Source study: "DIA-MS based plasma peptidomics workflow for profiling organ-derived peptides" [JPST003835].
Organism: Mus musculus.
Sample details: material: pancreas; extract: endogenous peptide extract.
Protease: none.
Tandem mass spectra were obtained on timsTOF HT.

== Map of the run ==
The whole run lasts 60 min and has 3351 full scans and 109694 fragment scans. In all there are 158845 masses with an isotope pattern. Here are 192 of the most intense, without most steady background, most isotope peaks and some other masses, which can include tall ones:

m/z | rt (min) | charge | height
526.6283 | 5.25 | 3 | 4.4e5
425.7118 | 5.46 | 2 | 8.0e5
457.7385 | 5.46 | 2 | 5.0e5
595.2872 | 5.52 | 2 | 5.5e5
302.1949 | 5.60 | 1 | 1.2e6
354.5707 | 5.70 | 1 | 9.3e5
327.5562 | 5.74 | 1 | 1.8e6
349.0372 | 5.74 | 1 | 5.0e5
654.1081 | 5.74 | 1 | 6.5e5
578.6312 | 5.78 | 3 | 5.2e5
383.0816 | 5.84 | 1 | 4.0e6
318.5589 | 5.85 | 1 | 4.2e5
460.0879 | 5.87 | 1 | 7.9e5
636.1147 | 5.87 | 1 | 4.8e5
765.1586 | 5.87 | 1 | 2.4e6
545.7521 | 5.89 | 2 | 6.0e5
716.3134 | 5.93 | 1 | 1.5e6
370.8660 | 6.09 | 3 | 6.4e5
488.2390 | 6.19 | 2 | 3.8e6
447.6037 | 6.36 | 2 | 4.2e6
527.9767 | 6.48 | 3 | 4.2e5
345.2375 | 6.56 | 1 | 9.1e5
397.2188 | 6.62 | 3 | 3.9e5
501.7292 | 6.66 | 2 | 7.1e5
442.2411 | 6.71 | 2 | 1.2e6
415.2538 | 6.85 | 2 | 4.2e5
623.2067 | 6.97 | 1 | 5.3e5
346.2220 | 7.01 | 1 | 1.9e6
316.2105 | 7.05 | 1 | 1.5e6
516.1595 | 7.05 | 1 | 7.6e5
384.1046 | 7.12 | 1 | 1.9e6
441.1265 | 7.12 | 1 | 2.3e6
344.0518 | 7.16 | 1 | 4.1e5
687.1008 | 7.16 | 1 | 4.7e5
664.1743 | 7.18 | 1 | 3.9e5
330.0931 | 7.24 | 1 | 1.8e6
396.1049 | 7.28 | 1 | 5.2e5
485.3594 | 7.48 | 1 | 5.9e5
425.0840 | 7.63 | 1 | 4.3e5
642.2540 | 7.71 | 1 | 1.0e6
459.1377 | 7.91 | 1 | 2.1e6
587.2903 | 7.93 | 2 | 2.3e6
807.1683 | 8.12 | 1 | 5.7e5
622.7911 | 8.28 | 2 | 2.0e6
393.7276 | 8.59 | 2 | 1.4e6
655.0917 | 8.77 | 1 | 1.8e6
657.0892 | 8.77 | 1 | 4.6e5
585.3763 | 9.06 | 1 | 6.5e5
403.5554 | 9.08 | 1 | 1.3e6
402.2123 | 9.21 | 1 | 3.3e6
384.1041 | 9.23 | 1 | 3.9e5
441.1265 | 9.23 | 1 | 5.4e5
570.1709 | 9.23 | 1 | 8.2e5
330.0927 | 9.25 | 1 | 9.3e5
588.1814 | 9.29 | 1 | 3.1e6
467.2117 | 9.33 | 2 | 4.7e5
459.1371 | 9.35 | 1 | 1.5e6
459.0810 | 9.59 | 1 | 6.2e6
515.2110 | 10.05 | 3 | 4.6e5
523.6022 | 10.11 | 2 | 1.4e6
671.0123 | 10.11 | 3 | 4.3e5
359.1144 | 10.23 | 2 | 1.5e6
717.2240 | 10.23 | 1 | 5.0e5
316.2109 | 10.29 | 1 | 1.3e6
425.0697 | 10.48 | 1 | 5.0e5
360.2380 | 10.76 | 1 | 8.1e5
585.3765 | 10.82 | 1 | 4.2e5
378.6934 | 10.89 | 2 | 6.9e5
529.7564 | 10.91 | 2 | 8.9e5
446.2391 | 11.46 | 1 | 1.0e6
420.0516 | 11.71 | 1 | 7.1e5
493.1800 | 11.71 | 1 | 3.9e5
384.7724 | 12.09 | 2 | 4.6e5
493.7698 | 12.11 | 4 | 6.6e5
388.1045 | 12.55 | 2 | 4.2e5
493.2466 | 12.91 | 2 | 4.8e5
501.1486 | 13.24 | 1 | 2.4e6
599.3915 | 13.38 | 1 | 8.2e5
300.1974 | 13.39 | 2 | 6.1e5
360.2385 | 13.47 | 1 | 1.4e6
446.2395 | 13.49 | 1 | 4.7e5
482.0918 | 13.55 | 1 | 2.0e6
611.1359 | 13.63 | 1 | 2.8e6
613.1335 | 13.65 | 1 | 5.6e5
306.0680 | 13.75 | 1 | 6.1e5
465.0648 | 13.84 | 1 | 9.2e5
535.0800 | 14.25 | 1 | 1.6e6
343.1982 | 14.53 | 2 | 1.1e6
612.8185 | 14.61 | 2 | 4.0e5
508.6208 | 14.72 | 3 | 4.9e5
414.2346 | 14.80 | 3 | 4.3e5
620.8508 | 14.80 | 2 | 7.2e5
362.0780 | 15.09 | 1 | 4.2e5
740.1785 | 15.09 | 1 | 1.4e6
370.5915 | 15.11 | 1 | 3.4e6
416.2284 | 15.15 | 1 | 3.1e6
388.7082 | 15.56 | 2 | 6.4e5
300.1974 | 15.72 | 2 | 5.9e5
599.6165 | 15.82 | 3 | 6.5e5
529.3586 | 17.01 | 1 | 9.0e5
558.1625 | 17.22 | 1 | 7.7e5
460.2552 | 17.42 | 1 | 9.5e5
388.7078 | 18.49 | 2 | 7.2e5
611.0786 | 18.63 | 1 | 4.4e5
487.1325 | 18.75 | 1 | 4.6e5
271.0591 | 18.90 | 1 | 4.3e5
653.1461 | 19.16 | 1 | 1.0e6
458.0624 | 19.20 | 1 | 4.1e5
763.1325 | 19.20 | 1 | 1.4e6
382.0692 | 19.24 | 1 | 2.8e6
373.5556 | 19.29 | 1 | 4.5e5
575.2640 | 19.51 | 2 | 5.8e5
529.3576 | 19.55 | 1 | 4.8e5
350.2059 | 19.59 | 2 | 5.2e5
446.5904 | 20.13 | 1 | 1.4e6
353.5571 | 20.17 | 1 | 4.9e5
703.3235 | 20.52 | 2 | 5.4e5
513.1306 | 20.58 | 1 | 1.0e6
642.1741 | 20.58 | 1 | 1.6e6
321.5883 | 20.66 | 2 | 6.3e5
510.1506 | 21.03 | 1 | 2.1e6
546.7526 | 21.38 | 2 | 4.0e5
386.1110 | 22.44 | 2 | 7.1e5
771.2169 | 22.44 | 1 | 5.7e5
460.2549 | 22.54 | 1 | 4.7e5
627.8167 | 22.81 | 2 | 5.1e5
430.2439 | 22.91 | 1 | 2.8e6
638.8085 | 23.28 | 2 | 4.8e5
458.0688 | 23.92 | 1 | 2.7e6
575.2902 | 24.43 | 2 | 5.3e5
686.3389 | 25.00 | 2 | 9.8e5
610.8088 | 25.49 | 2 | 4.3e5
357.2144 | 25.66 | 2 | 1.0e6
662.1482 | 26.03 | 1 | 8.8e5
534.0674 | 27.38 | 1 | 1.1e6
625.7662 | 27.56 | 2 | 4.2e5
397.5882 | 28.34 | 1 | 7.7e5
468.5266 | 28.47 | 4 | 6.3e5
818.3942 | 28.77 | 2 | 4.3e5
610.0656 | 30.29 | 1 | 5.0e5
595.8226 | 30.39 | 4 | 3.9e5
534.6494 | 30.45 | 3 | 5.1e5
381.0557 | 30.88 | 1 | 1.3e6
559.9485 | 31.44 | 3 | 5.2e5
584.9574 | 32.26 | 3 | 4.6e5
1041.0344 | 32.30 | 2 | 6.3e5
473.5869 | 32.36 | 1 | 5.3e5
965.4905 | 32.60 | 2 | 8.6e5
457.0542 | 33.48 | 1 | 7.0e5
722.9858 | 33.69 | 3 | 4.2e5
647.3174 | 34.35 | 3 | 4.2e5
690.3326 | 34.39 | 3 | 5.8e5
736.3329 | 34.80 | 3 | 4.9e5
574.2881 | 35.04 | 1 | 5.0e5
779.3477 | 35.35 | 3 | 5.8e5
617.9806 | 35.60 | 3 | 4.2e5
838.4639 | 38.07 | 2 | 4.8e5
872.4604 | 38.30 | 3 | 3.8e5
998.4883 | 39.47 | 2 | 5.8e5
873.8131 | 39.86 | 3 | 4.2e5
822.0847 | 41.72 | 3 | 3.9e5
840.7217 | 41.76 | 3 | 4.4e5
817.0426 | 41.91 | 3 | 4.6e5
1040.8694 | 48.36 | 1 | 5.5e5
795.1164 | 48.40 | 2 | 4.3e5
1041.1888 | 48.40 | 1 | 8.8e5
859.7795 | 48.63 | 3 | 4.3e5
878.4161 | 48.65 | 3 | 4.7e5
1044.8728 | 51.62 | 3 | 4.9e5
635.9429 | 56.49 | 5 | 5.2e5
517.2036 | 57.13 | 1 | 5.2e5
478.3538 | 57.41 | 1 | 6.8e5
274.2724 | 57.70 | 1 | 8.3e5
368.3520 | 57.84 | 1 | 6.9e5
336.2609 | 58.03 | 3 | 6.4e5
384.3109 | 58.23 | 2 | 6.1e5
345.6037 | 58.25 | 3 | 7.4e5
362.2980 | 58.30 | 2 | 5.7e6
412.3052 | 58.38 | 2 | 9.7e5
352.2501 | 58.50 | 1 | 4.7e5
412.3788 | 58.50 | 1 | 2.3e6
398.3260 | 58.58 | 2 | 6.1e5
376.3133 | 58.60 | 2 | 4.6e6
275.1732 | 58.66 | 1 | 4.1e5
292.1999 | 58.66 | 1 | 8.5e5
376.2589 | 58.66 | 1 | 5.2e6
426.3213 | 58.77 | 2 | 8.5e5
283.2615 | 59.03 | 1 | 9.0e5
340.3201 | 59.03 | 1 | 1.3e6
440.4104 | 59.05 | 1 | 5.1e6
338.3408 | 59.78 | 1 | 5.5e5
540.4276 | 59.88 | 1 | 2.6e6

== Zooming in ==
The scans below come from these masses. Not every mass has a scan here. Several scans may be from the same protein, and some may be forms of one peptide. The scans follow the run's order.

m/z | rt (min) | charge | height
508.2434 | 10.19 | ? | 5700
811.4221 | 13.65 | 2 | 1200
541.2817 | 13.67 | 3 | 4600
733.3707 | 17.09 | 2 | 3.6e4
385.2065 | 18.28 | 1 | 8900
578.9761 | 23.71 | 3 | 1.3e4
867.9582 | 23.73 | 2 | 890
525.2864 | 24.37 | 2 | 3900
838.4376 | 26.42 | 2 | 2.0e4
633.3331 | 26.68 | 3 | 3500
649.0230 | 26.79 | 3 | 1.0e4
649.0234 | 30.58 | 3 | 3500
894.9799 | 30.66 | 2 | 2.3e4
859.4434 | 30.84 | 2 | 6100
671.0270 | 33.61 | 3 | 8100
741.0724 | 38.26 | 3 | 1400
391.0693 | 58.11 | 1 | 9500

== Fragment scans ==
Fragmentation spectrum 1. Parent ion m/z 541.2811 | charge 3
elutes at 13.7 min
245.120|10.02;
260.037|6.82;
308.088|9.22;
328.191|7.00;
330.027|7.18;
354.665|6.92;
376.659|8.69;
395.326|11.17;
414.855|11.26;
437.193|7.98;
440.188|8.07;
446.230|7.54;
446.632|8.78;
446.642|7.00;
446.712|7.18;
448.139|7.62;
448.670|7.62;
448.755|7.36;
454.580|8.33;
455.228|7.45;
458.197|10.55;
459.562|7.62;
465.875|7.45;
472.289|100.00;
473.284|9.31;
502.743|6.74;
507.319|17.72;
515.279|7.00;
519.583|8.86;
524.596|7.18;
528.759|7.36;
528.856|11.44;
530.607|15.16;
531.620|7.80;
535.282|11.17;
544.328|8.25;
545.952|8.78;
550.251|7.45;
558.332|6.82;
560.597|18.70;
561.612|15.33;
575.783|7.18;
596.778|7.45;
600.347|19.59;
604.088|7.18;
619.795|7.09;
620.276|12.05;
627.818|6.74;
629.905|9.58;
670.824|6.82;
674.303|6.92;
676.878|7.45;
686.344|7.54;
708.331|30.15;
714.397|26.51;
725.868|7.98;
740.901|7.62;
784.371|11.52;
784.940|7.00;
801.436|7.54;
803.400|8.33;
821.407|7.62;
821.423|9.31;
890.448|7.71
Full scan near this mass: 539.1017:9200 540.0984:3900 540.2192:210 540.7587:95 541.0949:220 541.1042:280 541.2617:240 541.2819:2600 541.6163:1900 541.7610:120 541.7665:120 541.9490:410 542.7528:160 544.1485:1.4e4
Putative peptide: QIHEAEISNQPLSR
Probability correct: 0.90
Source protein: CUB and zona pellucida-like domain-containing protein 1 (Cuzd1, P70412)
Marked peaks: 472.289 (y4) | 600.347 (y5 +Q) | 714.397 (y6 +N) | 801.436 (y7 +S) | 708.331 (b6) | 354.665 (b6++) | 821.423 (b7 +I) | 575.783 (b10++ +SNQ) | 245.120 (y2-NH3) | 448.755 (y8-H2O++) | 803.400 (b7-H2O) | 890.448 (b8-H2O) | 502.743 (b9-H2O++) | 535.282 (parent-H2O+++)

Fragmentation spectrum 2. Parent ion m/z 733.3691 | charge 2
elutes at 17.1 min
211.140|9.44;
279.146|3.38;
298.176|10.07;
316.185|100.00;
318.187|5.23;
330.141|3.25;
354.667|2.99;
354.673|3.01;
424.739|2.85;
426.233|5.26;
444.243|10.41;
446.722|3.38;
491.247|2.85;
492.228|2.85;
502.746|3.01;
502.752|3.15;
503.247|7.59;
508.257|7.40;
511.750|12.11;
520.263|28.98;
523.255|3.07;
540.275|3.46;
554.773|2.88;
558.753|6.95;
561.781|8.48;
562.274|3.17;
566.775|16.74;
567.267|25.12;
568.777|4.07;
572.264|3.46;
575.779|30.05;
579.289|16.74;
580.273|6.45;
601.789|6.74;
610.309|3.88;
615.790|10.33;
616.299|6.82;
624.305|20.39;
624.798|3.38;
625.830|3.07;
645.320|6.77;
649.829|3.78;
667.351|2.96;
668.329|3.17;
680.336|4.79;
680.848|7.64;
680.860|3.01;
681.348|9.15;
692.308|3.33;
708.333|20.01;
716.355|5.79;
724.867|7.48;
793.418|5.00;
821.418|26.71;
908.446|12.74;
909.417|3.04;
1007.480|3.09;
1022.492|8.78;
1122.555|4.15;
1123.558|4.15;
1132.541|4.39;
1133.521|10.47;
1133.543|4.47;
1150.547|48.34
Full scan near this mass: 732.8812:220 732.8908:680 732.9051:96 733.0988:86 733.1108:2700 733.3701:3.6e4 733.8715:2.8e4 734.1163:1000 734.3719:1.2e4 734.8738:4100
Relative to scan 1, the neutral mass is about 156.10 Da lighter. Recurring here: scan 1's b6, b6++, b7 and b10++. Moved by the same mass: scan 1's y4 to 316.185 (y3 here), y5 to 444.243 (y4 here).
Putative peptide: QIHEAEISNQPLS
Probability correct: 0.99
Source protein: CUB and zona pellucida-like domain-containing protein 1 (Cuzd1, P70412)
Marked peaks: 316.185 (y3 +PLS) | 444.243 (y4 +Q) | 645.320 (y6 +SN) | 508.257 (b4) | 579.289 (b5 +A) | 708.333 (b6 +E) | 354.667 (b6++) | 821.418 (b7 +I) | 908.446 (b8 +S) | 1022.492 (b9 +N) | 511.750 (b9++) | 1150.547 (b10 +Q) | 575.779 (b10++) | 624.305 (b11++ +P) | 680.848 (b12++ +L) | 298.176 (y3-H2O) | 426.233 (y4-H2O) | 540.275 (y5-H2O) | 502.746 (b9-H2O++) | 1132.541 (b10-H2O) | 1133.521 (b10-NH3) | 566.775 (b10-H2O++) | 567.267 (b10-NH3++) | 615.790 (b11-NH3++) | 680.336 (a6) | 793.418 (a7) | 1122.555 (a10) | 330.141 (int SNQ) | 681.348 (b12++ isotope) | 1123.558 (a10 isotope) | 1133.543 (b10-H2O isotope)

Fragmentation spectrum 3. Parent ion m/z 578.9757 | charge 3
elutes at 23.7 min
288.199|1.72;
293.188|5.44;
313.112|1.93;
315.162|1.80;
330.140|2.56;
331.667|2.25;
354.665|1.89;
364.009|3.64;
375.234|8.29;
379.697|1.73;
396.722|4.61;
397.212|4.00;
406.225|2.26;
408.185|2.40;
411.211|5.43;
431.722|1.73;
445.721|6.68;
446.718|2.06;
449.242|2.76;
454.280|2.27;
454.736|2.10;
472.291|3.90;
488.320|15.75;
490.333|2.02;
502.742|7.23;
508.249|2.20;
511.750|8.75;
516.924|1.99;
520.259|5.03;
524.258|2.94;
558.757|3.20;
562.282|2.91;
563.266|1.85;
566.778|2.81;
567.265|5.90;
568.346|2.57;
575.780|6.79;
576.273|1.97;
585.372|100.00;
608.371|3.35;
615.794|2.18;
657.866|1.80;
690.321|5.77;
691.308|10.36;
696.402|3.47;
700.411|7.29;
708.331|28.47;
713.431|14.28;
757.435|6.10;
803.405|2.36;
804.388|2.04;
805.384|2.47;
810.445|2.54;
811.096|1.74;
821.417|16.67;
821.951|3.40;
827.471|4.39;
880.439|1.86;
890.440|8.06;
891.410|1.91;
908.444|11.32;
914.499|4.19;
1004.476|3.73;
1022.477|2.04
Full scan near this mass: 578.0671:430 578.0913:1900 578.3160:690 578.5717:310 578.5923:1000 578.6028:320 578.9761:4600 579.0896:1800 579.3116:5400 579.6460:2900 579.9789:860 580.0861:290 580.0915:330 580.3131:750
Against scan 1, the neutral mass is about 113.08 Da heavier. The peaks in common include scan 1's b6, b6++, b7 and b10++. Shifted by that mass: scan 1's y4 to 585.372 (y5 here), y5 to 713.431 (y6 here), y6 to 827.471 (y7 here), y7 to 914.499 (y8 here).
Putative peptide: QIHEAEISNQPLSRL
Probability correct: 0.99
Source protein: CUB and zona pellucida-like domain-containing protein 1 (Cuzd1, P70412)
Marked peaks: 288.199 (y2 +RL) | 375.234 (y3 +S) | 488.320 (y4 +L) | 585.372 (y5 +P) | 293.188 (y5++) | 713.431 (y6 +Q) | 827.471 (y7 +N) | 914.499 (y8 +S) | 508.249 (b4) | 708.331 (b6 +AE) | 354.665 (b6++) | 821.417 (b7 +I) | 411.211 (b7++) | 908.444 (b8 +S) | 454.736 (b8++) | 1022.477 (b9 +N) | 511.750 (b9++) | 575.780 (b10++ +Q) | 568.346 (y5-NH3) | 696.402 (y6-NH3) | 810.445 (y7-NH3) | 449.242 (y8-NH3++) | 690.321 (b6-H2O) | 691.308 (b6-NH3) | 803.405 (b7-H2O) | 804.388 (b7-NH3) | 890.440 (b8-H2O) | 891.410 (b8-NH3) | 445.721 (b8-H2O++) | 1004.476 (b9-H2O) | 502.742 (b9-H2O++) | 566.778 (b10-H2O++) | 567.265 (b10-NH3++) | 615.794 (b11-NH3++) | 330.140 (int SNQ) | 454.280 (int PLSR)

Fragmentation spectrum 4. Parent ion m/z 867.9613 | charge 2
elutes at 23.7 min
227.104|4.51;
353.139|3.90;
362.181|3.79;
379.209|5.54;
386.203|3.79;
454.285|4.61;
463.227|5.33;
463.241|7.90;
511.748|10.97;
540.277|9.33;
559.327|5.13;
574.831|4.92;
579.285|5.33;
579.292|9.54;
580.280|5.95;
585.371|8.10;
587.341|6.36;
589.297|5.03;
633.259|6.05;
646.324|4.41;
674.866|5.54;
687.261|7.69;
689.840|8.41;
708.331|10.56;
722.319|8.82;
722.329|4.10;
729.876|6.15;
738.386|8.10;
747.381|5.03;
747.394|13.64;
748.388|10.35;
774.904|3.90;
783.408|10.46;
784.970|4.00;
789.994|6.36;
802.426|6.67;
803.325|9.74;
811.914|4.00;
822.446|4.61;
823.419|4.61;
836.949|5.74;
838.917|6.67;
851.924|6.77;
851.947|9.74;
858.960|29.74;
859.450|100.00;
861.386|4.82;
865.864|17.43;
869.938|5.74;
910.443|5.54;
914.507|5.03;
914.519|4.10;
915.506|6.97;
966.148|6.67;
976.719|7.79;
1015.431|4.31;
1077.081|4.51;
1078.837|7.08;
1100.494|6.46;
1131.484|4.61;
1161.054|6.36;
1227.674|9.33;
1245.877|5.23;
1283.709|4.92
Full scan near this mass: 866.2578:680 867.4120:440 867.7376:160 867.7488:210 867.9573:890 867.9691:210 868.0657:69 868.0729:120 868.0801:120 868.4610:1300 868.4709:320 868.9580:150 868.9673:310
The same neutral mass as scan 3, in a different charge state and at about the same time. Recurring here: scan 3's b6, b9++, y5 and y8.
Putative peptide: QIHEAEISNQPLSRL
Probability correct: 0.99
Source protein: CUB and zona pellucida-like domain-containing protein 1 (Cuzd1, P70412)
Marked peaks: 585.371 (y5) | 914.507 (y8 +SNQ) | 1227.674 (y11 +AEI) | 747.394 (y13++ +HE) | 379.209 (b3 +QIH) | 579.292 (b5 +EA) | 708.331 (b6 +E) | 511.748 (b9++ +ISN) | 802.426 (b14++) | 738.386 (y13-H2O++) | 362.181 (b3-NH3) | 858.960 (parent-H2O++) | 859.450 (parent-NH3++)

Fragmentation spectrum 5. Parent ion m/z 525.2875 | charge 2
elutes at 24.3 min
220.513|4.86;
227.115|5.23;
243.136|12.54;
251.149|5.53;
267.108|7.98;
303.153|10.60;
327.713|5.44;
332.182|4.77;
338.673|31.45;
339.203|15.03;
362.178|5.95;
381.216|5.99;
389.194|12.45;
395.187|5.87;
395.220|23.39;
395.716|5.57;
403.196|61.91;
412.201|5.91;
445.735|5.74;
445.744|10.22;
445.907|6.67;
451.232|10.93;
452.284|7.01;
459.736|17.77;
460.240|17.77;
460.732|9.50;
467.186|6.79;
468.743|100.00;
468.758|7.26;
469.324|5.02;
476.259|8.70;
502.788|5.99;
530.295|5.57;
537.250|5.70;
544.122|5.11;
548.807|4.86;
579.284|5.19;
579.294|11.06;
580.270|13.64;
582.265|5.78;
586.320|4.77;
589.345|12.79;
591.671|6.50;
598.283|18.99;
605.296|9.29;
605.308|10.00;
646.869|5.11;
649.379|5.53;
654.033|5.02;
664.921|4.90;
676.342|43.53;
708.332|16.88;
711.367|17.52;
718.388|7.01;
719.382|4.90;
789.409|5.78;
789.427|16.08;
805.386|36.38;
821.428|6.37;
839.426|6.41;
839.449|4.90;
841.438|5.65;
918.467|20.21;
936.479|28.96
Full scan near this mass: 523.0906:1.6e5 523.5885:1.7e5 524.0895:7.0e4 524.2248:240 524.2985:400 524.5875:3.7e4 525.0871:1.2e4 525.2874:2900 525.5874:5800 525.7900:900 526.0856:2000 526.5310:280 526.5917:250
Putative peptide: LPQIHEAEI
Probability correct: 0.99
Source protein: CUB and zona pellucida-like domain-containing protein 1 (Cuzd1, P70412)
Marked peaks: 332.182 (y3 +AEI) | 598.283 (y5 +HE) | 711.367 (y6 +I) | 839.426 (y7 +Q) | 936.479 (y8 +P) | 468.743 (y8++) | 339.203 (b3 +LPQ) | 452.284 (b4 +I) | 589.345 (b5 +H) | 718.388 (b6 +E) | 789.427 (b7 +A) | 395.220 (b7++) | 918.467 (b8 +E) | 459.736 (b8++) | 243.136 (y2-H2O) | 580.270 (y5-H2O) | 251.149 (int IH) | 267.108 (int HE) | 451.232 (int IHEA) | 467.186 (int HEAE) | 476.259 (int PQIH) | 605.308 (int PQIHE) | 676.342 (int PQIHEA) | 460.240 (b8++ isotope)

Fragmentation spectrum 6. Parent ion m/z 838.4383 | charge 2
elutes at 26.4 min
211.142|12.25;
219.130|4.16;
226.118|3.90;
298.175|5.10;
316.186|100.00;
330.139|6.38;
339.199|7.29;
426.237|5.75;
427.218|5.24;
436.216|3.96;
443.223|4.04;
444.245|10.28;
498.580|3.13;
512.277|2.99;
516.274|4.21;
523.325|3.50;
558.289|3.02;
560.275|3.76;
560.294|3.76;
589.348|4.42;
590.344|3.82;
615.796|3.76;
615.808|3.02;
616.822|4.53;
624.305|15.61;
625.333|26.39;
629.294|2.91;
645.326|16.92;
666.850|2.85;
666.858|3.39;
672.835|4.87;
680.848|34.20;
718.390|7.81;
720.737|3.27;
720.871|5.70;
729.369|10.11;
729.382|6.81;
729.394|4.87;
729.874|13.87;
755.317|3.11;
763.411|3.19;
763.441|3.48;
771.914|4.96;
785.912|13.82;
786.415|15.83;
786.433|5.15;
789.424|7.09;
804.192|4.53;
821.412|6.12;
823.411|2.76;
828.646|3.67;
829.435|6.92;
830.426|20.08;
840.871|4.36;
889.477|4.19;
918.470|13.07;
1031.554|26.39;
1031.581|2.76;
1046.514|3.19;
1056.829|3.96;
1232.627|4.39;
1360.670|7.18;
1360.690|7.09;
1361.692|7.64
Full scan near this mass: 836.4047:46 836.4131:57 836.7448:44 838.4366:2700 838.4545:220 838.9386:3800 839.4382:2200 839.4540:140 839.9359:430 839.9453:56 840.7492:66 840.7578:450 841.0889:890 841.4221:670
Against scan 2, this peptide measures about 210.14 Da heavier. Recurring here: that scan's y3, y4 and y6. Shifted by that mass: that scan's b4 to 718.390 (b6 here), b5 to 789.424 (b7 here), b6 to 918.470 (b8 here), b7 to 1031.554 (b9 here), b9 to 1232.627 (b11 here).
Putative peptide: LPQIHEAEISNQPLS
Probability correct: 0.99
Source protein: CUB and zona pellucida-like domain-containing protein 1 (Cuzd1, P70412)
Marked peaks: 219.130 (y2 +LS) | 316.186 (y3 +P) | 444.245 (y4 +Q) | 558.289 (y5 +N) | 645.326 (y6 +S) | 211.142 (b2 +LP) | 339.199 (b3 +Q) | 589.348 (b5 +IH) | 718.390 (b6 +E) | 789.424 (b7 +A) | 918.470 (b8 +E) | 1031.554 (b9 +I) | 516.274 (b9++) | 1232.627 (b11 +SN) | 616.822 (b11++) | 1360.690 (b12 +Q) | 680.848 (b12++) | 729.369 (b13++ +P) | 785.912 (b14++ +L) | 298.175 (y3-H2O) | 426.237 (y4-H2O) | 427.218 (y4-NH3) | 720.871 (b13-NH3++) | 829.435 (parent-H2O++) | 226.118 (int PQ) | 330.139 (int SNQ) | 443.223 (int ISNQ) | 729.874 (b13++ isotope) | 786.415 (b14++ isotope) | 1361.692 (b12 isotope)

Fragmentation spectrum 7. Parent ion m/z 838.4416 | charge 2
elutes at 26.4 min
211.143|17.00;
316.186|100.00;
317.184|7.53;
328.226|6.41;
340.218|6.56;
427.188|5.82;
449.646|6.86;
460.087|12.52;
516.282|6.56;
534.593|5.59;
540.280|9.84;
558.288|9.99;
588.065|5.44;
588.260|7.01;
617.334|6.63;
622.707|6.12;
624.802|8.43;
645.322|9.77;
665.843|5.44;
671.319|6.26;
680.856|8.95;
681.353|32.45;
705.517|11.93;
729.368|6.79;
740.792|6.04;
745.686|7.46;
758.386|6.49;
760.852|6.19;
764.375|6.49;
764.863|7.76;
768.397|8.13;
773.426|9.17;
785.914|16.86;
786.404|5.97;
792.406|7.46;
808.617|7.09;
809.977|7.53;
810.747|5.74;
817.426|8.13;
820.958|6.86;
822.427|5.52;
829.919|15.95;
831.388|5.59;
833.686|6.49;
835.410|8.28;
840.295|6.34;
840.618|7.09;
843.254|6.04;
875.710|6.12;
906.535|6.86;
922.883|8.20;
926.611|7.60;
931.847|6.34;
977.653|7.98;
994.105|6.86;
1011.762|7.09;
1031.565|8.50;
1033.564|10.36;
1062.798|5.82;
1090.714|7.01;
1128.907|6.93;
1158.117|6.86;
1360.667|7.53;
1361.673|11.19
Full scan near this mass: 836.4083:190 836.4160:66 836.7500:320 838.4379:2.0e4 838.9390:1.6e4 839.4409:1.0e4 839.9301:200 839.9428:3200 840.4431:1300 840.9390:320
The same precursor as scan 6 and at about the same time. Recurring here: that scan's b9++, b12, b12++, b13++, b14++, y3, y5 and y6.
Putative peptide: LPQIHEAEISNQPLS
Probability correct: 0.90
Source protein: CUB and zona pellucida-like domain-containing protein 1 (Cuzd1, P70412)
Marked peaks: 316.186 (y3 +PLS) | 558.288 (y5 +NQ) | 645.322 (y6 +S) | 211.143 (b2 +LP) | 1031.565 (b9) | 516.282 (b9++) | 1360.667 (b12 +SNQ) | 680.856 (b12++) | 729.368 (b13++ +P) | 785.914 (b14++ +L) | 540.280 (y5-H2O) | 829.919 (parent-NH3++) | 1361.673 (b12 isotope)

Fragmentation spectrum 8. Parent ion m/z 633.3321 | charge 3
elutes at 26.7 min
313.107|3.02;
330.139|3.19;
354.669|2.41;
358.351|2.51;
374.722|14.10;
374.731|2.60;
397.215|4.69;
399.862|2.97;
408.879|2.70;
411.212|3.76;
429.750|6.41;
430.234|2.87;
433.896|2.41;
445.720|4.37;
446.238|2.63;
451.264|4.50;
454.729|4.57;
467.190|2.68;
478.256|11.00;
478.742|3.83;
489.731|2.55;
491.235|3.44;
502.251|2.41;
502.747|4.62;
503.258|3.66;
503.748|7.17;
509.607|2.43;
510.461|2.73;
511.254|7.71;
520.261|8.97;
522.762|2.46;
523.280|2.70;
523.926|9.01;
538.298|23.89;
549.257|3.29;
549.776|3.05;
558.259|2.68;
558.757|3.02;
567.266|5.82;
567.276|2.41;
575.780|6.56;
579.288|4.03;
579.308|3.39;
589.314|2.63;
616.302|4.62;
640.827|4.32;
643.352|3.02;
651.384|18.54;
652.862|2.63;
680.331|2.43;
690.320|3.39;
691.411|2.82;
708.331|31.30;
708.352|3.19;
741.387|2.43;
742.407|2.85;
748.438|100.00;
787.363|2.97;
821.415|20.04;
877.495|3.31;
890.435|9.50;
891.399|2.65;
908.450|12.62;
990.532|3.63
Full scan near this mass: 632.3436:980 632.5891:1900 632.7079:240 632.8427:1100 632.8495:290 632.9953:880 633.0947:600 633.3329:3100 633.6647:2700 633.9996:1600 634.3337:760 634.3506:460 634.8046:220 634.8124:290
Compared with scan 4, this peptide measures about 163.07 Da heavier. Recurring here: scan 4's b5 and b6. Shifted by that mass: scan 4's y5 to 748.438 (y6 here).
Putative peptide: QIHEAEISNQPLSRLY
Probability correct: 0.99
Source protein: CUB and zona pellucida-like domain-containing protein 1 (Cuzd1, P70412)
Marked peaks: 451.264 (y3 +RLY) | 538.298 (y4 +S) | 651.384 (y5 +L) | 748.438 (y6 +P) | 374.722 (y6++) | 990.532 (y8 +NQ) | 579.288 (b5) | 708.331 (b6 +E) | 354.669 (b6++) | 821.415 (b7 +I) | 411.212 (b7++) | 908.450 (b8 +S) | 454.729 (b8++) | 575.780 (b10++ +NQ) | 429.750 (y7-H2O++) | 430.234 (y7-NH3++) | 690.320 (b6-H2O) | 890.435 (b8-H2O) | 445.720 (b8-H2O++) | 502.747 (b9-H2O++) | 567.266 (b10-NH3++) | 330.139 (int SNQ) | 467.190 (int HEAE)

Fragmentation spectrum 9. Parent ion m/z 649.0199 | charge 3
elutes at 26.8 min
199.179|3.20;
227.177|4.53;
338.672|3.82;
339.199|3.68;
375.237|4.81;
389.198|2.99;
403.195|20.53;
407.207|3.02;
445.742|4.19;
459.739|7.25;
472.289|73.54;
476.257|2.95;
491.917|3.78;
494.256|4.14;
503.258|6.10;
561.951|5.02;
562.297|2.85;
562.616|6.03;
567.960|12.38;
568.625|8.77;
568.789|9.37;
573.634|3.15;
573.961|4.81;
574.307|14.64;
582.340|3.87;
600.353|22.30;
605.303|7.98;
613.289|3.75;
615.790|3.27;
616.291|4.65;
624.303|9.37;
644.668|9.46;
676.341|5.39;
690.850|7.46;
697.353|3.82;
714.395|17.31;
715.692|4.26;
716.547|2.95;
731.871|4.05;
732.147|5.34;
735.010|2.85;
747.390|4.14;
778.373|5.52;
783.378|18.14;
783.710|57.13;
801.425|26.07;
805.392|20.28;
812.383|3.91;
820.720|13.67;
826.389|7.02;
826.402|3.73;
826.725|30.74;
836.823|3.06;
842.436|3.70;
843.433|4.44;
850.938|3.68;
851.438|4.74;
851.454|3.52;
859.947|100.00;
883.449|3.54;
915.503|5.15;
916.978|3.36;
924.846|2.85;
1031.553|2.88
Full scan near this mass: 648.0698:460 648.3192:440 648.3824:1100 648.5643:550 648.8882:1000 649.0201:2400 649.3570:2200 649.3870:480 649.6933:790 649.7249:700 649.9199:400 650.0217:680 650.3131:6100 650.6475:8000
Relative to scan 1, this peptide measures about 323.22 Da heavier. Shared peaks include scan 1's y4, y5, y6 and y7. Moved by the same mass: scan 1's b6 to 1031.553 (b9 here).
Putative peptide: LLPQIHEAEISNQPLSR
Probability correct: 0.99
Source protein: CUB and zona pellucida-like domain-containing protein 1 (Cuzd1, P70412)
Marked peaks: 375.237 (y3 +LSR) | 472.289 (y4 +P) | 600.353 (y5 +Q) | 714.395 (y6 +N) | 801.425 (y7 +S) | 690.850 (y12++) | 747.390 (y13++ +I) | 859.947 (y15++ +PQ) | 573.634 (y15+++) | 227.177 (b2 +LL) | 1031.553 (b9) | 582.340 (y5-H2O) | 697.353 (y6-NH3) | 850.938 (y15-H2O++) | 851.438 (y15-NH3++) | 199.179 (a2) | 605.303 (int PQIHE) | 676.341 (int PQIHEA)

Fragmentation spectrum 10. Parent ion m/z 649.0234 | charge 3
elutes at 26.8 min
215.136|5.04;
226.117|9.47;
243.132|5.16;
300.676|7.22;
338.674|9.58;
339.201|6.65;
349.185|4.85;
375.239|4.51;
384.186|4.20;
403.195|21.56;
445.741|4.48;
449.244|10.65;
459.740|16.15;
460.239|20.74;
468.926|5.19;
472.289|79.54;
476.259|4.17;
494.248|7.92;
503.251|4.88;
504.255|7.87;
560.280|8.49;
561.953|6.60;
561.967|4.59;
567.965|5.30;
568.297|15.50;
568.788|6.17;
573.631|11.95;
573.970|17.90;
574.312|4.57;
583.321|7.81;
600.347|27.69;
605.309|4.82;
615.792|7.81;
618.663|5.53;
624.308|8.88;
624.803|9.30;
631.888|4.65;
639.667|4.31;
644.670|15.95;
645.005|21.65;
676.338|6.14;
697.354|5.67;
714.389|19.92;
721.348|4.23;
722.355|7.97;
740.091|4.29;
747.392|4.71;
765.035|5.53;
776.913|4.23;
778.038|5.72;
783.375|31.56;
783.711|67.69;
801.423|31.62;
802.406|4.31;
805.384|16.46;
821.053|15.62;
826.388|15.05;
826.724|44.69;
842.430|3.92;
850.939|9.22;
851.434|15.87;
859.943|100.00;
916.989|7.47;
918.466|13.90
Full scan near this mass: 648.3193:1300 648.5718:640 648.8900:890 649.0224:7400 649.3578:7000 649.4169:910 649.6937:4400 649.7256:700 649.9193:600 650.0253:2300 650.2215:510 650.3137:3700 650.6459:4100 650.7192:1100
Same precursor as scan 9 and at about the same time. The peaks in common include scan 9's y3, y4, y5, y6, y7, y13++, y15++ and y15+++.
Putative peptide: LLPQIHEAEISNQPLSR
Probability correct: 0.90
Source protein: CUB and zona pellucida-like domain-containing protein 1 (Cuzd1, P70412)
Marked peaks: 375.239 (y3 +LSR) | 472.289 (y4 +P) | 600.347 (y5 +Q) | 300.676 (y5++) | 714.389 (y6 +N) | 801.423 (y7 +S) | 747.392 (y13++) | 859.943 (y15++ +PQ) | 573.631 (y15+++) | 583.321 (y5-NH3) | 697.354 (y6-NH3) | 349.185 (y6-NH3++) | 449.244 (y8-NH3++) | 802.406 (y14-H2O++) | 850.939 (y15-H2O++) | 851.434 (y15-NH3++) | 776.913 (b14-H2O++) | 339.201 (int LPQ) | 476.259 (int PQIH) | 605.309 (int PQIHE) | 676.338 (int PQIHEA) | 573.970 (y15+++ isotope)

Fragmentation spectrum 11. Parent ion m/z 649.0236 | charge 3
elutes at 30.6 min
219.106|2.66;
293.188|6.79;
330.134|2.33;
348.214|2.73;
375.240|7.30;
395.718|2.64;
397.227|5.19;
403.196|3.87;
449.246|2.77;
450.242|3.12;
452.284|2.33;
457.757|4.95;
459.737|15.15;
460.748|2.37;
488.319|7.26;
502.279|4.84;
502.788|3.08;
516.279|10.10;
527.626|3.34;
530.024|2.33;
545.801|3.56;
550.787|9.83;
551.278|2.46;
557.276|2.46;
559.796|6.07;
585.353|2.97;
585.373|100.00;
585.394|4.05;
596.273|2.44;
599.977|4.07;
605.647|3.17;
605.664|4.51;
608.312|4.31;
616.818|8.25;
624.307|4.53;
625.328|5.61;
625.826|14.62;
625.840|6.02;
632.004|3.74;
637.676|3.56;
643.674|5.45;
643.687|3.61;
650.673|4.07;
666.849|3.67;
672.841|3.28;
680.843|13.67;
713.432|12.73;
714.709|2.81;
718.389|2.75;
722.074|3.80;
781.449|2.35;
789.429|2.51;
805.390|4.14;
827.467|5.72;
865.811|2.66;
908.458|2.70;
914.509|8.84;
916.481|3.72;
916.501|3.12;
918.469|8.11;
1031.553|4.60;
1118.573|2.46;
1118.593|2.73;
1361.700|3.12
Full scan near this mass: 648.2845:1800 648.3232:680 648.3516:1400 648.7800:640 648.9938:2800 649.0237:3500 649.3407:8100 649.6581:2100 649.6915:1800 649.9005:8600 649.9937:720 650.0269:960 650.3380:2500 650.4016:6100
Relative to scan 4, the neutral mass is about 210.14 Da heavier. The peaks in common include that scan's y5 and y8. Moved by the same mass, divided by the ion's charge: scan 4's b5 to 789.429 (b7 here), b6 to 918.469 (b8 here), b9++ to 616.818 (b11++ here).
Putative peptide: LPQIHEAEISNQPLSRL
Probability correct: 0.99
Source protein: CUB and zona pellucida-like domain-containing protein 1 (Cuzd1, P70412)
Marked peaks: 375.240 (y3 +SRL) | 488.319 (y4 +L) | 585.373 (y5 +P) | 293.188 (y5++) | 713.432 (y6 +Q) | 827.467 (y7 +N) | 914.509 (y8 +S) | 457.757 (y8++) | 916.481 (y16++) | 452.284 (b4) | 718.389 (b6 +HE) | 789.429 (b7 +A) | 918.469 (b8 +E) | 459.737 (b8++) | 1031.553 (b9 +I) | 516.279 (b9++) | 1118.593 (b10 +S) | 559.796 (b10++) | 616.818 (b11++ +N) | 680.843 (b12++ +Q) | 348.214 (y6-H2O++) | 449.246 (y8-NH3++) | 550.787 (b10-H2O++) | 551.278 (b10-NH3++) | 608.312 (b11-NH3++)

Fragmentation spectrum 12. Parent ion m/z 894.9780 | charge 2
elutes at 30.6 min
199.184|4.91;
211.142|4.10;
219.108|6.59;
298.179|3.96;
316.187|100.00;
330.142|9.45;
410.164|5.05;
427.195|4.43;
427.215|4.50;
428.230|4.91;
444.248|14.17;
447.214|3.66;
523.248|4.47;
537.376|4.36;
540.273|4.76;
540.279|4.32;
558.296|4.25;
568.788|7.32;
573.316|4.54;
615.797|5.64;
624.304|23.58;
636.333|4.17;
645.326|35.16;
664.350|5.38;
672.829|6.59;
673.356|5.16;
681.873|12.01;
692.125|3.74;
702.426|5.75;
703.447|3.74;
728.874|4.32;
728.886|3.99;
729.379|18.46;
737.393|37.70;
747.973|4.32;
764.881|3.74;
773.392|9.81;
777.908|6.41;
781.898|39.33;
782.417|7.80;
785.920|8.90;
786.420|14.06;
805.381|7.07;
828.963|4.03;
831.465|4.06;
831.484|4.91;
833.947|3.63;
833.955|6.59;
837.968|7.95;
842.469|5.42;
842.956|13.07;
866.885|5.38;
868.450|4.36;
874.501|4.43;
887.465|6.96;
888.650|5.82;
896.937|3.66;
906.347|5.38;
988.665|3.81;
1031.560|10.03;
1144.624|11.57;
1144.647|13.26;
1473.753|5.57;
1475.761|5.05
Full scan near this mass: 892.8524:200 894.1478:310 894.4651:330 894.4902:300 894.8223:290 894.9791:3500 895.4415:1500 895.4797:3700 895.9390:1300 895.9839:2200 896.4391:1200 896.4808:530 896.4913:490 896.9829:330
Compared with scan 7, this peptide measures about 113.07 Da heavier. Shared peaks include that scan's y3, y5 and y6. Shifted by that mass, divided by the ion's charge: scan 7's b9 to 1144.647 (b10 here), b12 to 1473.753 (b13 here), b12++ to 737.393 (b13++ here), b13++ to 785.920 (b14++ here), b14++ to 842.469 (b15++ here).
Putative peptide: LLPQIHEAEISNQPLS
Probability correct: 0.99
Source protein: CUB and zona pellucida-like domain-containing protein 1 (Cuzd1, P70412)
Marked peaks: 316.187 (y3 +PLS) | 444.248 (y4 +Q) | 558.296 (y5 +N) | 645.326 (y6 +S) | 887.465 (y8 +EI) | 781.898 (y14++) | 702.426 (b6) | 831.465 (b7 +E) | 1031.560 (b9 +AE) | 1144.647 (b10 +I) | 673.356 (b12++ +SN) | 1473.753 (b13 +Q) | 737.393 (b13++) | 785.920 (b14++ +P) | 842.469 (b15++ +L) | 298.179 (y3-H2O) | 427.215 (y4-NH3) | 540.279 (y5-H2O) | 773.392 (y14-NH3++) | 664.350 (b12-H2O++) | 728.874 (b13-NH3++) | 833.947 (b15-NH3++) | 199.184 (a2) | 330.142 (int SNQ) | 427.195 (int SNQP) | 786.420 (b14++ isotope)

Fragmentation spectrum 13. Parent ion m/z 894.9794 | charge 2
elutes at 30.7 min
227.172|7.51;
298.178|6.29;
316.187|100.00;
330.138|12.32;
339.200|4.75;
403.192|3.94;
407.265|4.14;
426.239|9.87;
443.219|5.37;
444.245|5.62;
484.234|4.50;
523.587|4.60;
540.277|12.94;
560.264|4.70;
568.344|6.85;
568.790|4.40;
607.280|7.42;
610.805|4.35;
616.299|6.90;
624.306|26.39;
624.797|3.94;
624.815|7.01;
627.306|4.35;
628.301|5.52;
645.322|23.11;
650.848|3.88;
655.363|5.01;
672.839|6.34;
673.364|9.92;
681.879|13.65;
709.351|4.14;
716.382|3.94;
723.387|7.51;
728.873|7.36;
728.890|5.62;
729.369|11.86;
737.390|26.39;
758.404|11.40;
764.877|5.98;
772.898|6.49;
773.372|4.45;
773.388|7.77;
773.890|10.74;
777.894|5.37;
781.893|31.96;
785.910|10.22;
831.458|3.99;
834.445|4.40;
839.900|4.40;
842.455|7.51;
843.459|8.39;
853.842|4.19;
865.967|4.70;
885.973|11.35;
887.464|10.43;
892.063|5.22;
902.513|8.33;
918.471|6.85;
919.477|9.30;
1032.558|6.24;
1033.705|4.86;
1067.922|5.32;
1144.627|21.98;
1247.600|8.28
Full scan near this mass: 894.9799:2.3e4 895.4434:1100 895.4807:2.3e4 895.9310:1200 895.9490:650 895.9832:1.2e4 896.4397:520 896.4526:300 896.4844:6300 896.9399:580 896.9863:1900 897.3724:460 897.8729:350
The same precursor as scan 12 and at about the same time. Shared peaks include that scan's b13++, b14++, b15++, y3, y4, y6, y8 and y14++.
Putative peptide: LLPQIHEAEISNQPLS
Probability correct: 0.99
Source protein: CUB and zona pellucida-like domain-containing protein 1 (Cuzd1, P70412)
Marked peaks: 316.187 (y3 +PLS) | 444.245 (y4 +Q) | 645.322 (y6 +SN) | 758.404 (y7 +I) | 887.464 (y8 +E) | 781.893 (y14++) | 227.172 (b2 +LL) | 831.458 (b7) | 902.513 (b8 +A) | 1144.627 (b10 +EI) | 673.364 (b12++ +SN) | 737.390 (b13++ +Q) | 785.910 (b14++ +P) | 842.455 (b15++ +L) | 298.178 (y3-H2O) | 426.239 (y4-H2O) | 540.277 (y5-H2O) | 627.306 (y6-H2O) | 628.301 (y6-NH3) | 772.898 (y14-H2O++) | 773.388 (y14-NH3++) | 728.873 (b13-NH3++) | 885.973 (parent-H2O++) | 330.138 (int SNQ) | 339.200 (int LPQ) | 729.369 (b13-NH3++ isotope) | 773.890 (y14-NH3++ isotope)

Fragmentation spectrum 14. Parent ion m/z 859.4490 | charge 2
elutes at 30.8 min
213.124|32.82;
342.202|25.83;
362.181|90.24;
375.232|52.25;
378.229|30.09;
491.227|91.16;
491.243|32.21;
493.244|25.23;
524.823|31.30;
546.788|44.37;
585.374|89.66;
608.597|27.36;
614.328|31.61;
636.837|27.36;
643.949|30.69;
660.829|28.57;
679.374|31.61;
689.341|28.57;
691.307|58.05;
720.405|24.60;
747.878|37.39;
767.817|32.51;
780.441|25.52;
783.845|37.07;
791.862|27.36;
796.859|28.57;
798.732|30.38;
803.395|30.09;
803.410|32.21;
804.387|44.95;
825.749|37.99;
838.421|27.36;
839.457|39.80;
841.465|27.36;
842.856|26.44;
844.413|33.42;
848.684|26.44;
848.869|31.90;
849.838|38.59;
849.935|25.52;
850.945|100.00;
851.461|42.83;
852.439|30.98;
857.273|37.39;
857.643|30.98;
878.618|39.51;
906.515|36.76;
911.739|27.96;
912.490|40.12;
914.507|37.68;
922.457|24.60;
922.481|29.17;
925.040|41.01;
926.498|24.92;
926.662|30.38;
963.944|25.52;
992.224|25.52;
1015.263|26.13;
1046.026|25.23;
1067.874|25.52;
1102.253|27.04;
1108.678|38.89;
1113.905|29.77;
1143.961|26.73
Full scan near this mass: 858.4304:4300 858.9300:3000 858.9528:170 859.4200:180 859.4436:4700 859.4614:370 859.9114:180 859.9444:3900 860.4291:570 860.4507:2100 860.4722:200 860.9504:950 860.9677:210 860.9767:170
Relative to scan 3, the neutral mass is about 17.02 Da lighter. Recurring here: that scan's y3, y5 and y8. Shifted by that mass: scan 3's b4 to 491.227, b6 to 691.307, b7 to 804.387.
Putative peptide: [-17.0265]-QIHEAEISNQPLSRL
Probability correct: 0.90
Source protein: CUB and zona pellucida-like domain-containing protein 1 (Cuzd1, P70412)
Marked peaks: 375.232 (y3 +SRL) | 585.374 (y5 +PL) | 914.507 (y8 +SNQ) | 614.328 (y11++ +AEI) | 362.181 (b3 +[-17.0265]-QIH) | 491.227 (b4 +E) | 691.307 (b6 +AE) | 804.387 (b7 +I) | 850.945 (parent-NH3++)

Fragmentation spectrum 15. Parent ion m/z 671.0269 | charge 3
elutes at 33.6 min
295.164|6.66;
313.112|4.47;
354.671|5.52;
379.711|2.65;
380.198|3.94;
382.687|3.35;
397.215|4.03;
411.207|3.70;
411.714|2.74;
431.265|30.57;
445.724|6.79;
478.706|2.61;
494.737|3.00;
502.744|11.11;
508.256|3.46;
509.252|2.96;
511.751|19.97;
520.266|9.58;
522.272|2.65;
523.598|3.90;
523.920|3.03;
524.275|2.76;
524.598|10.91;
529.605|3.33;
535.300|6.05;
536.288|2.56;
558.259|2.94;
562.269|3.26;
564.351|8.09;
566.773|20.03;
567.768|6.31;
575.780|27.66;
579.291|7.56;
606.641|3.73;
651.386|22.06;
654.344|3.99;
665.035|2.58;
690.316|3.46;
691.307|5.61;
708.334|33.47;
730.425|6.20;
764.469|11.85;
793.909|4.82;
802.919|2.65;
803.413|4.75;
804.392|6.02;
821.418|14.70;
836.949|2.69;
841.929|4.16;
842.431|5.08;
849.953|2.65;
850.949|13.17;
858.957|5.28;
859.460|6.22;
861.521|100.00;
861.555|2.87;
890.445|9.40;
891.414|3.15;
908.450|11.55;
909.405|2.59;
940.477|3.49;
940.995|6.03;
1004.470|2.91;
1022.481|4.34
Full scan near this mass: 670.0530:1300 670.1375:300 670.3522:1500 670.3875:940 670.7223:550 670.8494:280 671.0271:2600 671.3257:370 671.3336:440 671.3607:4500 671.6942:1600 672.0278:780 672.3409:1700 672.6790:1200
Against scan 8, this peptide measures about 113.08 Da heavier. Recurring here: scan 8's b5, b6, b6++, b7, b7++, b8 and b10++. Moved by the same mass, divided by the ion's charge: that scan's y3 to 564.351 (y4 here), y4 to 651.386 (y5 here), y5 to 764.469 (y6 here), y6 to 861.521 (y7 here), y6++ to 431.265 (y7++ here).
Putative peptide: QIHEAEISNQPLSRLYL
Probability correct: 0.99
Source protein: CUB and zona pellucida-like domain-containing protein 1 (Cuzd1, P70412)
Marked peaks: 295.164 (y2 +YL) | 564.351 (y4 +RL) | 651.386 (y5 +S) | 764.469 (y6 +L) | 861.521 (y7 +P) | 431.265 (y7++) | 508.256 (b4) | 579.291 (b5 +A) | 708.334 (b6 +E) | 354.671 (b6++) | 821.418 (b7 +I) | 411.207 (b7++) | 908.450 (b8 +S) | 511.751 (b9++ +N) | 575.780 (b10++ +Q) | 858.957 (b15++) | 562.269 (b5-NH3) | 690.316 (b6-H2O) | 691.307 (b6-NH3) | 803.413 (b7-H2O) | 804.392 (b7-NH3) | 890.445 (b8-H2O) | 891.414 (b8-NH3) | 445.724 (b8-H2O++) | 502.744 (b9-H2O++) | 566.773 (b10-H2O++) | 793.909 (b14-NH3++) | 849.953 (b15-H2O++) | 730.425 (int PLSRLY) | 859.460 (b15++ isotope)

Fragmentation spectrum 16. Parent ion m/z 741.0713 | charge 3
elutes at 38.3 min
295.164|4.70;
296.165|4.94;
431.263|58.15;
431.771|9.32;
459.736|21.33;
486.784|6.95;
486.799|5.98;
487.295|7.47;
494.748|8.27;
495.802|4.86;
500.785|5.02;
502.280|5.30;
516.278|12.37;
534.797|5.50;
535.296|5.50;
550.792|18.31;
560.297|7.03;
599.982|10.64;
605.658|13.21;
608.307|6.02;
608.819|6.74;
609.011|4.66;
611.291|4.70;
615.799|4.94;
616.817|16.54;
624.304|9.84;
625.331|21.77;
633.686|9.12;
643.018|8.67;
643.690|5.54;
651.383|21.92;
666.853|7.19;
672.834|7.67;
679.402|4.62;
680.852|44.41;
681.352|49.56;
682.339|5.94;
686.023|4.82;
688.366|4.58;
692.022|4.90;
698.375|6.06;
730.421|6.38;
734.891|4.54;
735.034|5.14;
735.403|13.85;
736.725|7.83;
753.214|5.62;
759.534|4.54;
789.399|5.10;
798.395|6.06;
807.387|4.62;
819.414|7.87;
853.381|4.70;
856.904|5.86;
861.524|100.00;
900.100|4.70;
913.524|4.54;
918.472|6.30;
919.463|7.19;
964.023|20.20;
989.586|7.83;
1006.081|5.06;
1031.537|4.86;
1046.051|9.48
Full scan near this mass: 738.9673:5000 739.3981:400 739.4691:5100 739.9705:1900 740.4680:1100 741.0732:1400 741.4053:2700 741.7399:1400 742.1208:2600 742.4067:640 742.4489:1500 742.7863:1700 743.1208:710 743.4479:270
Relative to scan 15, the neutral mass is about 210.13 Da heavier. Recurring here: that scan's y2, y5, y7 and y7++. Shifted by that mass, divided by the ion's charge: that scan's b6 to 918.472 (b8 here), b6++ to 459.736 (b8++ here), b7 to 1031.537 (b9 here), b7++ to 516.278 (b9++ here), b9++ to 616.817 (b11++ here).
Putative peptide: LPQIHEAEISNQPLSRLYL
Probability correct: 0.90
Source protein: CUB and zona pellucida-like domain-containing protein 1 (Cuzd1, P70412)
Marked peaks: 295.164 (y2 +YL) | 651.383 (y5 +SRL) | 861.524 (y7 +PL) | 431.263 (y7++) | 989.586 (y8 +Q) | 918.472 (b8) | 459.736 (b8++) | 1031.537 (b9 +I) | 516.278 (b9++) | 616.817 (b11++ +SN) | 680.852 (b12++ +Q) | 964.023 (b17++) | 486.784 (y8-NH3++) | 1046.051 (y18-NH3++) | 550.792 (b10-H2O++) | 608.307 (b11-NH3++) | 735.403 (parent-NH3+++) | 730.421 (int PLSRLY) | 681.352 (b12++ isotope)

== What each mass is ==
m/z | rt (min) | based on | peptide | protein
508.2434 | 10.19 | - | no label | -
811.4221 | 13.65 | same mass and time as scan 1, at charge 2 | QIHEAEISNQPLSR | Cuzd1
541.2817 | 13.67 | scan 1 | QIHEAEISNQPLSR | Cuzd1
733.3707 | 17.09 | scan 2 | QIHEAEISNQPLS | Cuzd1
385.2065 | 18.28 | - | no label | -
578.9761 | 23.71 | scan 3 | QIHEAEISNQPLSRL | Cuzd1
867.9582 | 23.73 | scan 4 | QIHEAEISNQPLSRL | Cuzd1
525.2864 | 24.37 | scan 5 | LPQIHEAEI | Cuzd1
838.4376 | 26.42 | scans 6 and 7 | LPQIHEAEISNQPLS | Cuzd1
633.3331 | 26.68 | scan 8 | QIHEAEISNQPLSRLY | Cuzd1
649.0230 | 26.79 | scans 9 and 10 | LLPQIHEAEISNQPLSR | Cuzd1
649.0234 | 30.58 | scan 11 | LPQIHEAEISNQPLSRL | Cuzd1
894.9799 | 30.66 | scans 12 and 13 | LLPQIHEAEISNQPLS | Cuzd1
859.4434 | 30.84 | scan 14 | [-17.0265]-QIHEAEISNQPLSRL | Cuzd1
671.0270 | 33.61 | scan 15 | QIHEAEISNQPLSRLYL | Cuzd1
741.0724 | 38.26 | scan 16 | LPQIHEAEISNQPLSRLYL | Cuzd1
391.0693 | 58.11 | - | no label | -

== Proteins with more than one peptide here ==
- Scans 1, 2, 3, 4, 5, 6, 7, 8, 9, 10, 11, 12, 13, 14, 15 and 16: 11 peptides of CUB and zona pellucida-like domain-containing protein 1 (Cuzd1, P70412). These scans cover residues 552-571 of its 607 residues.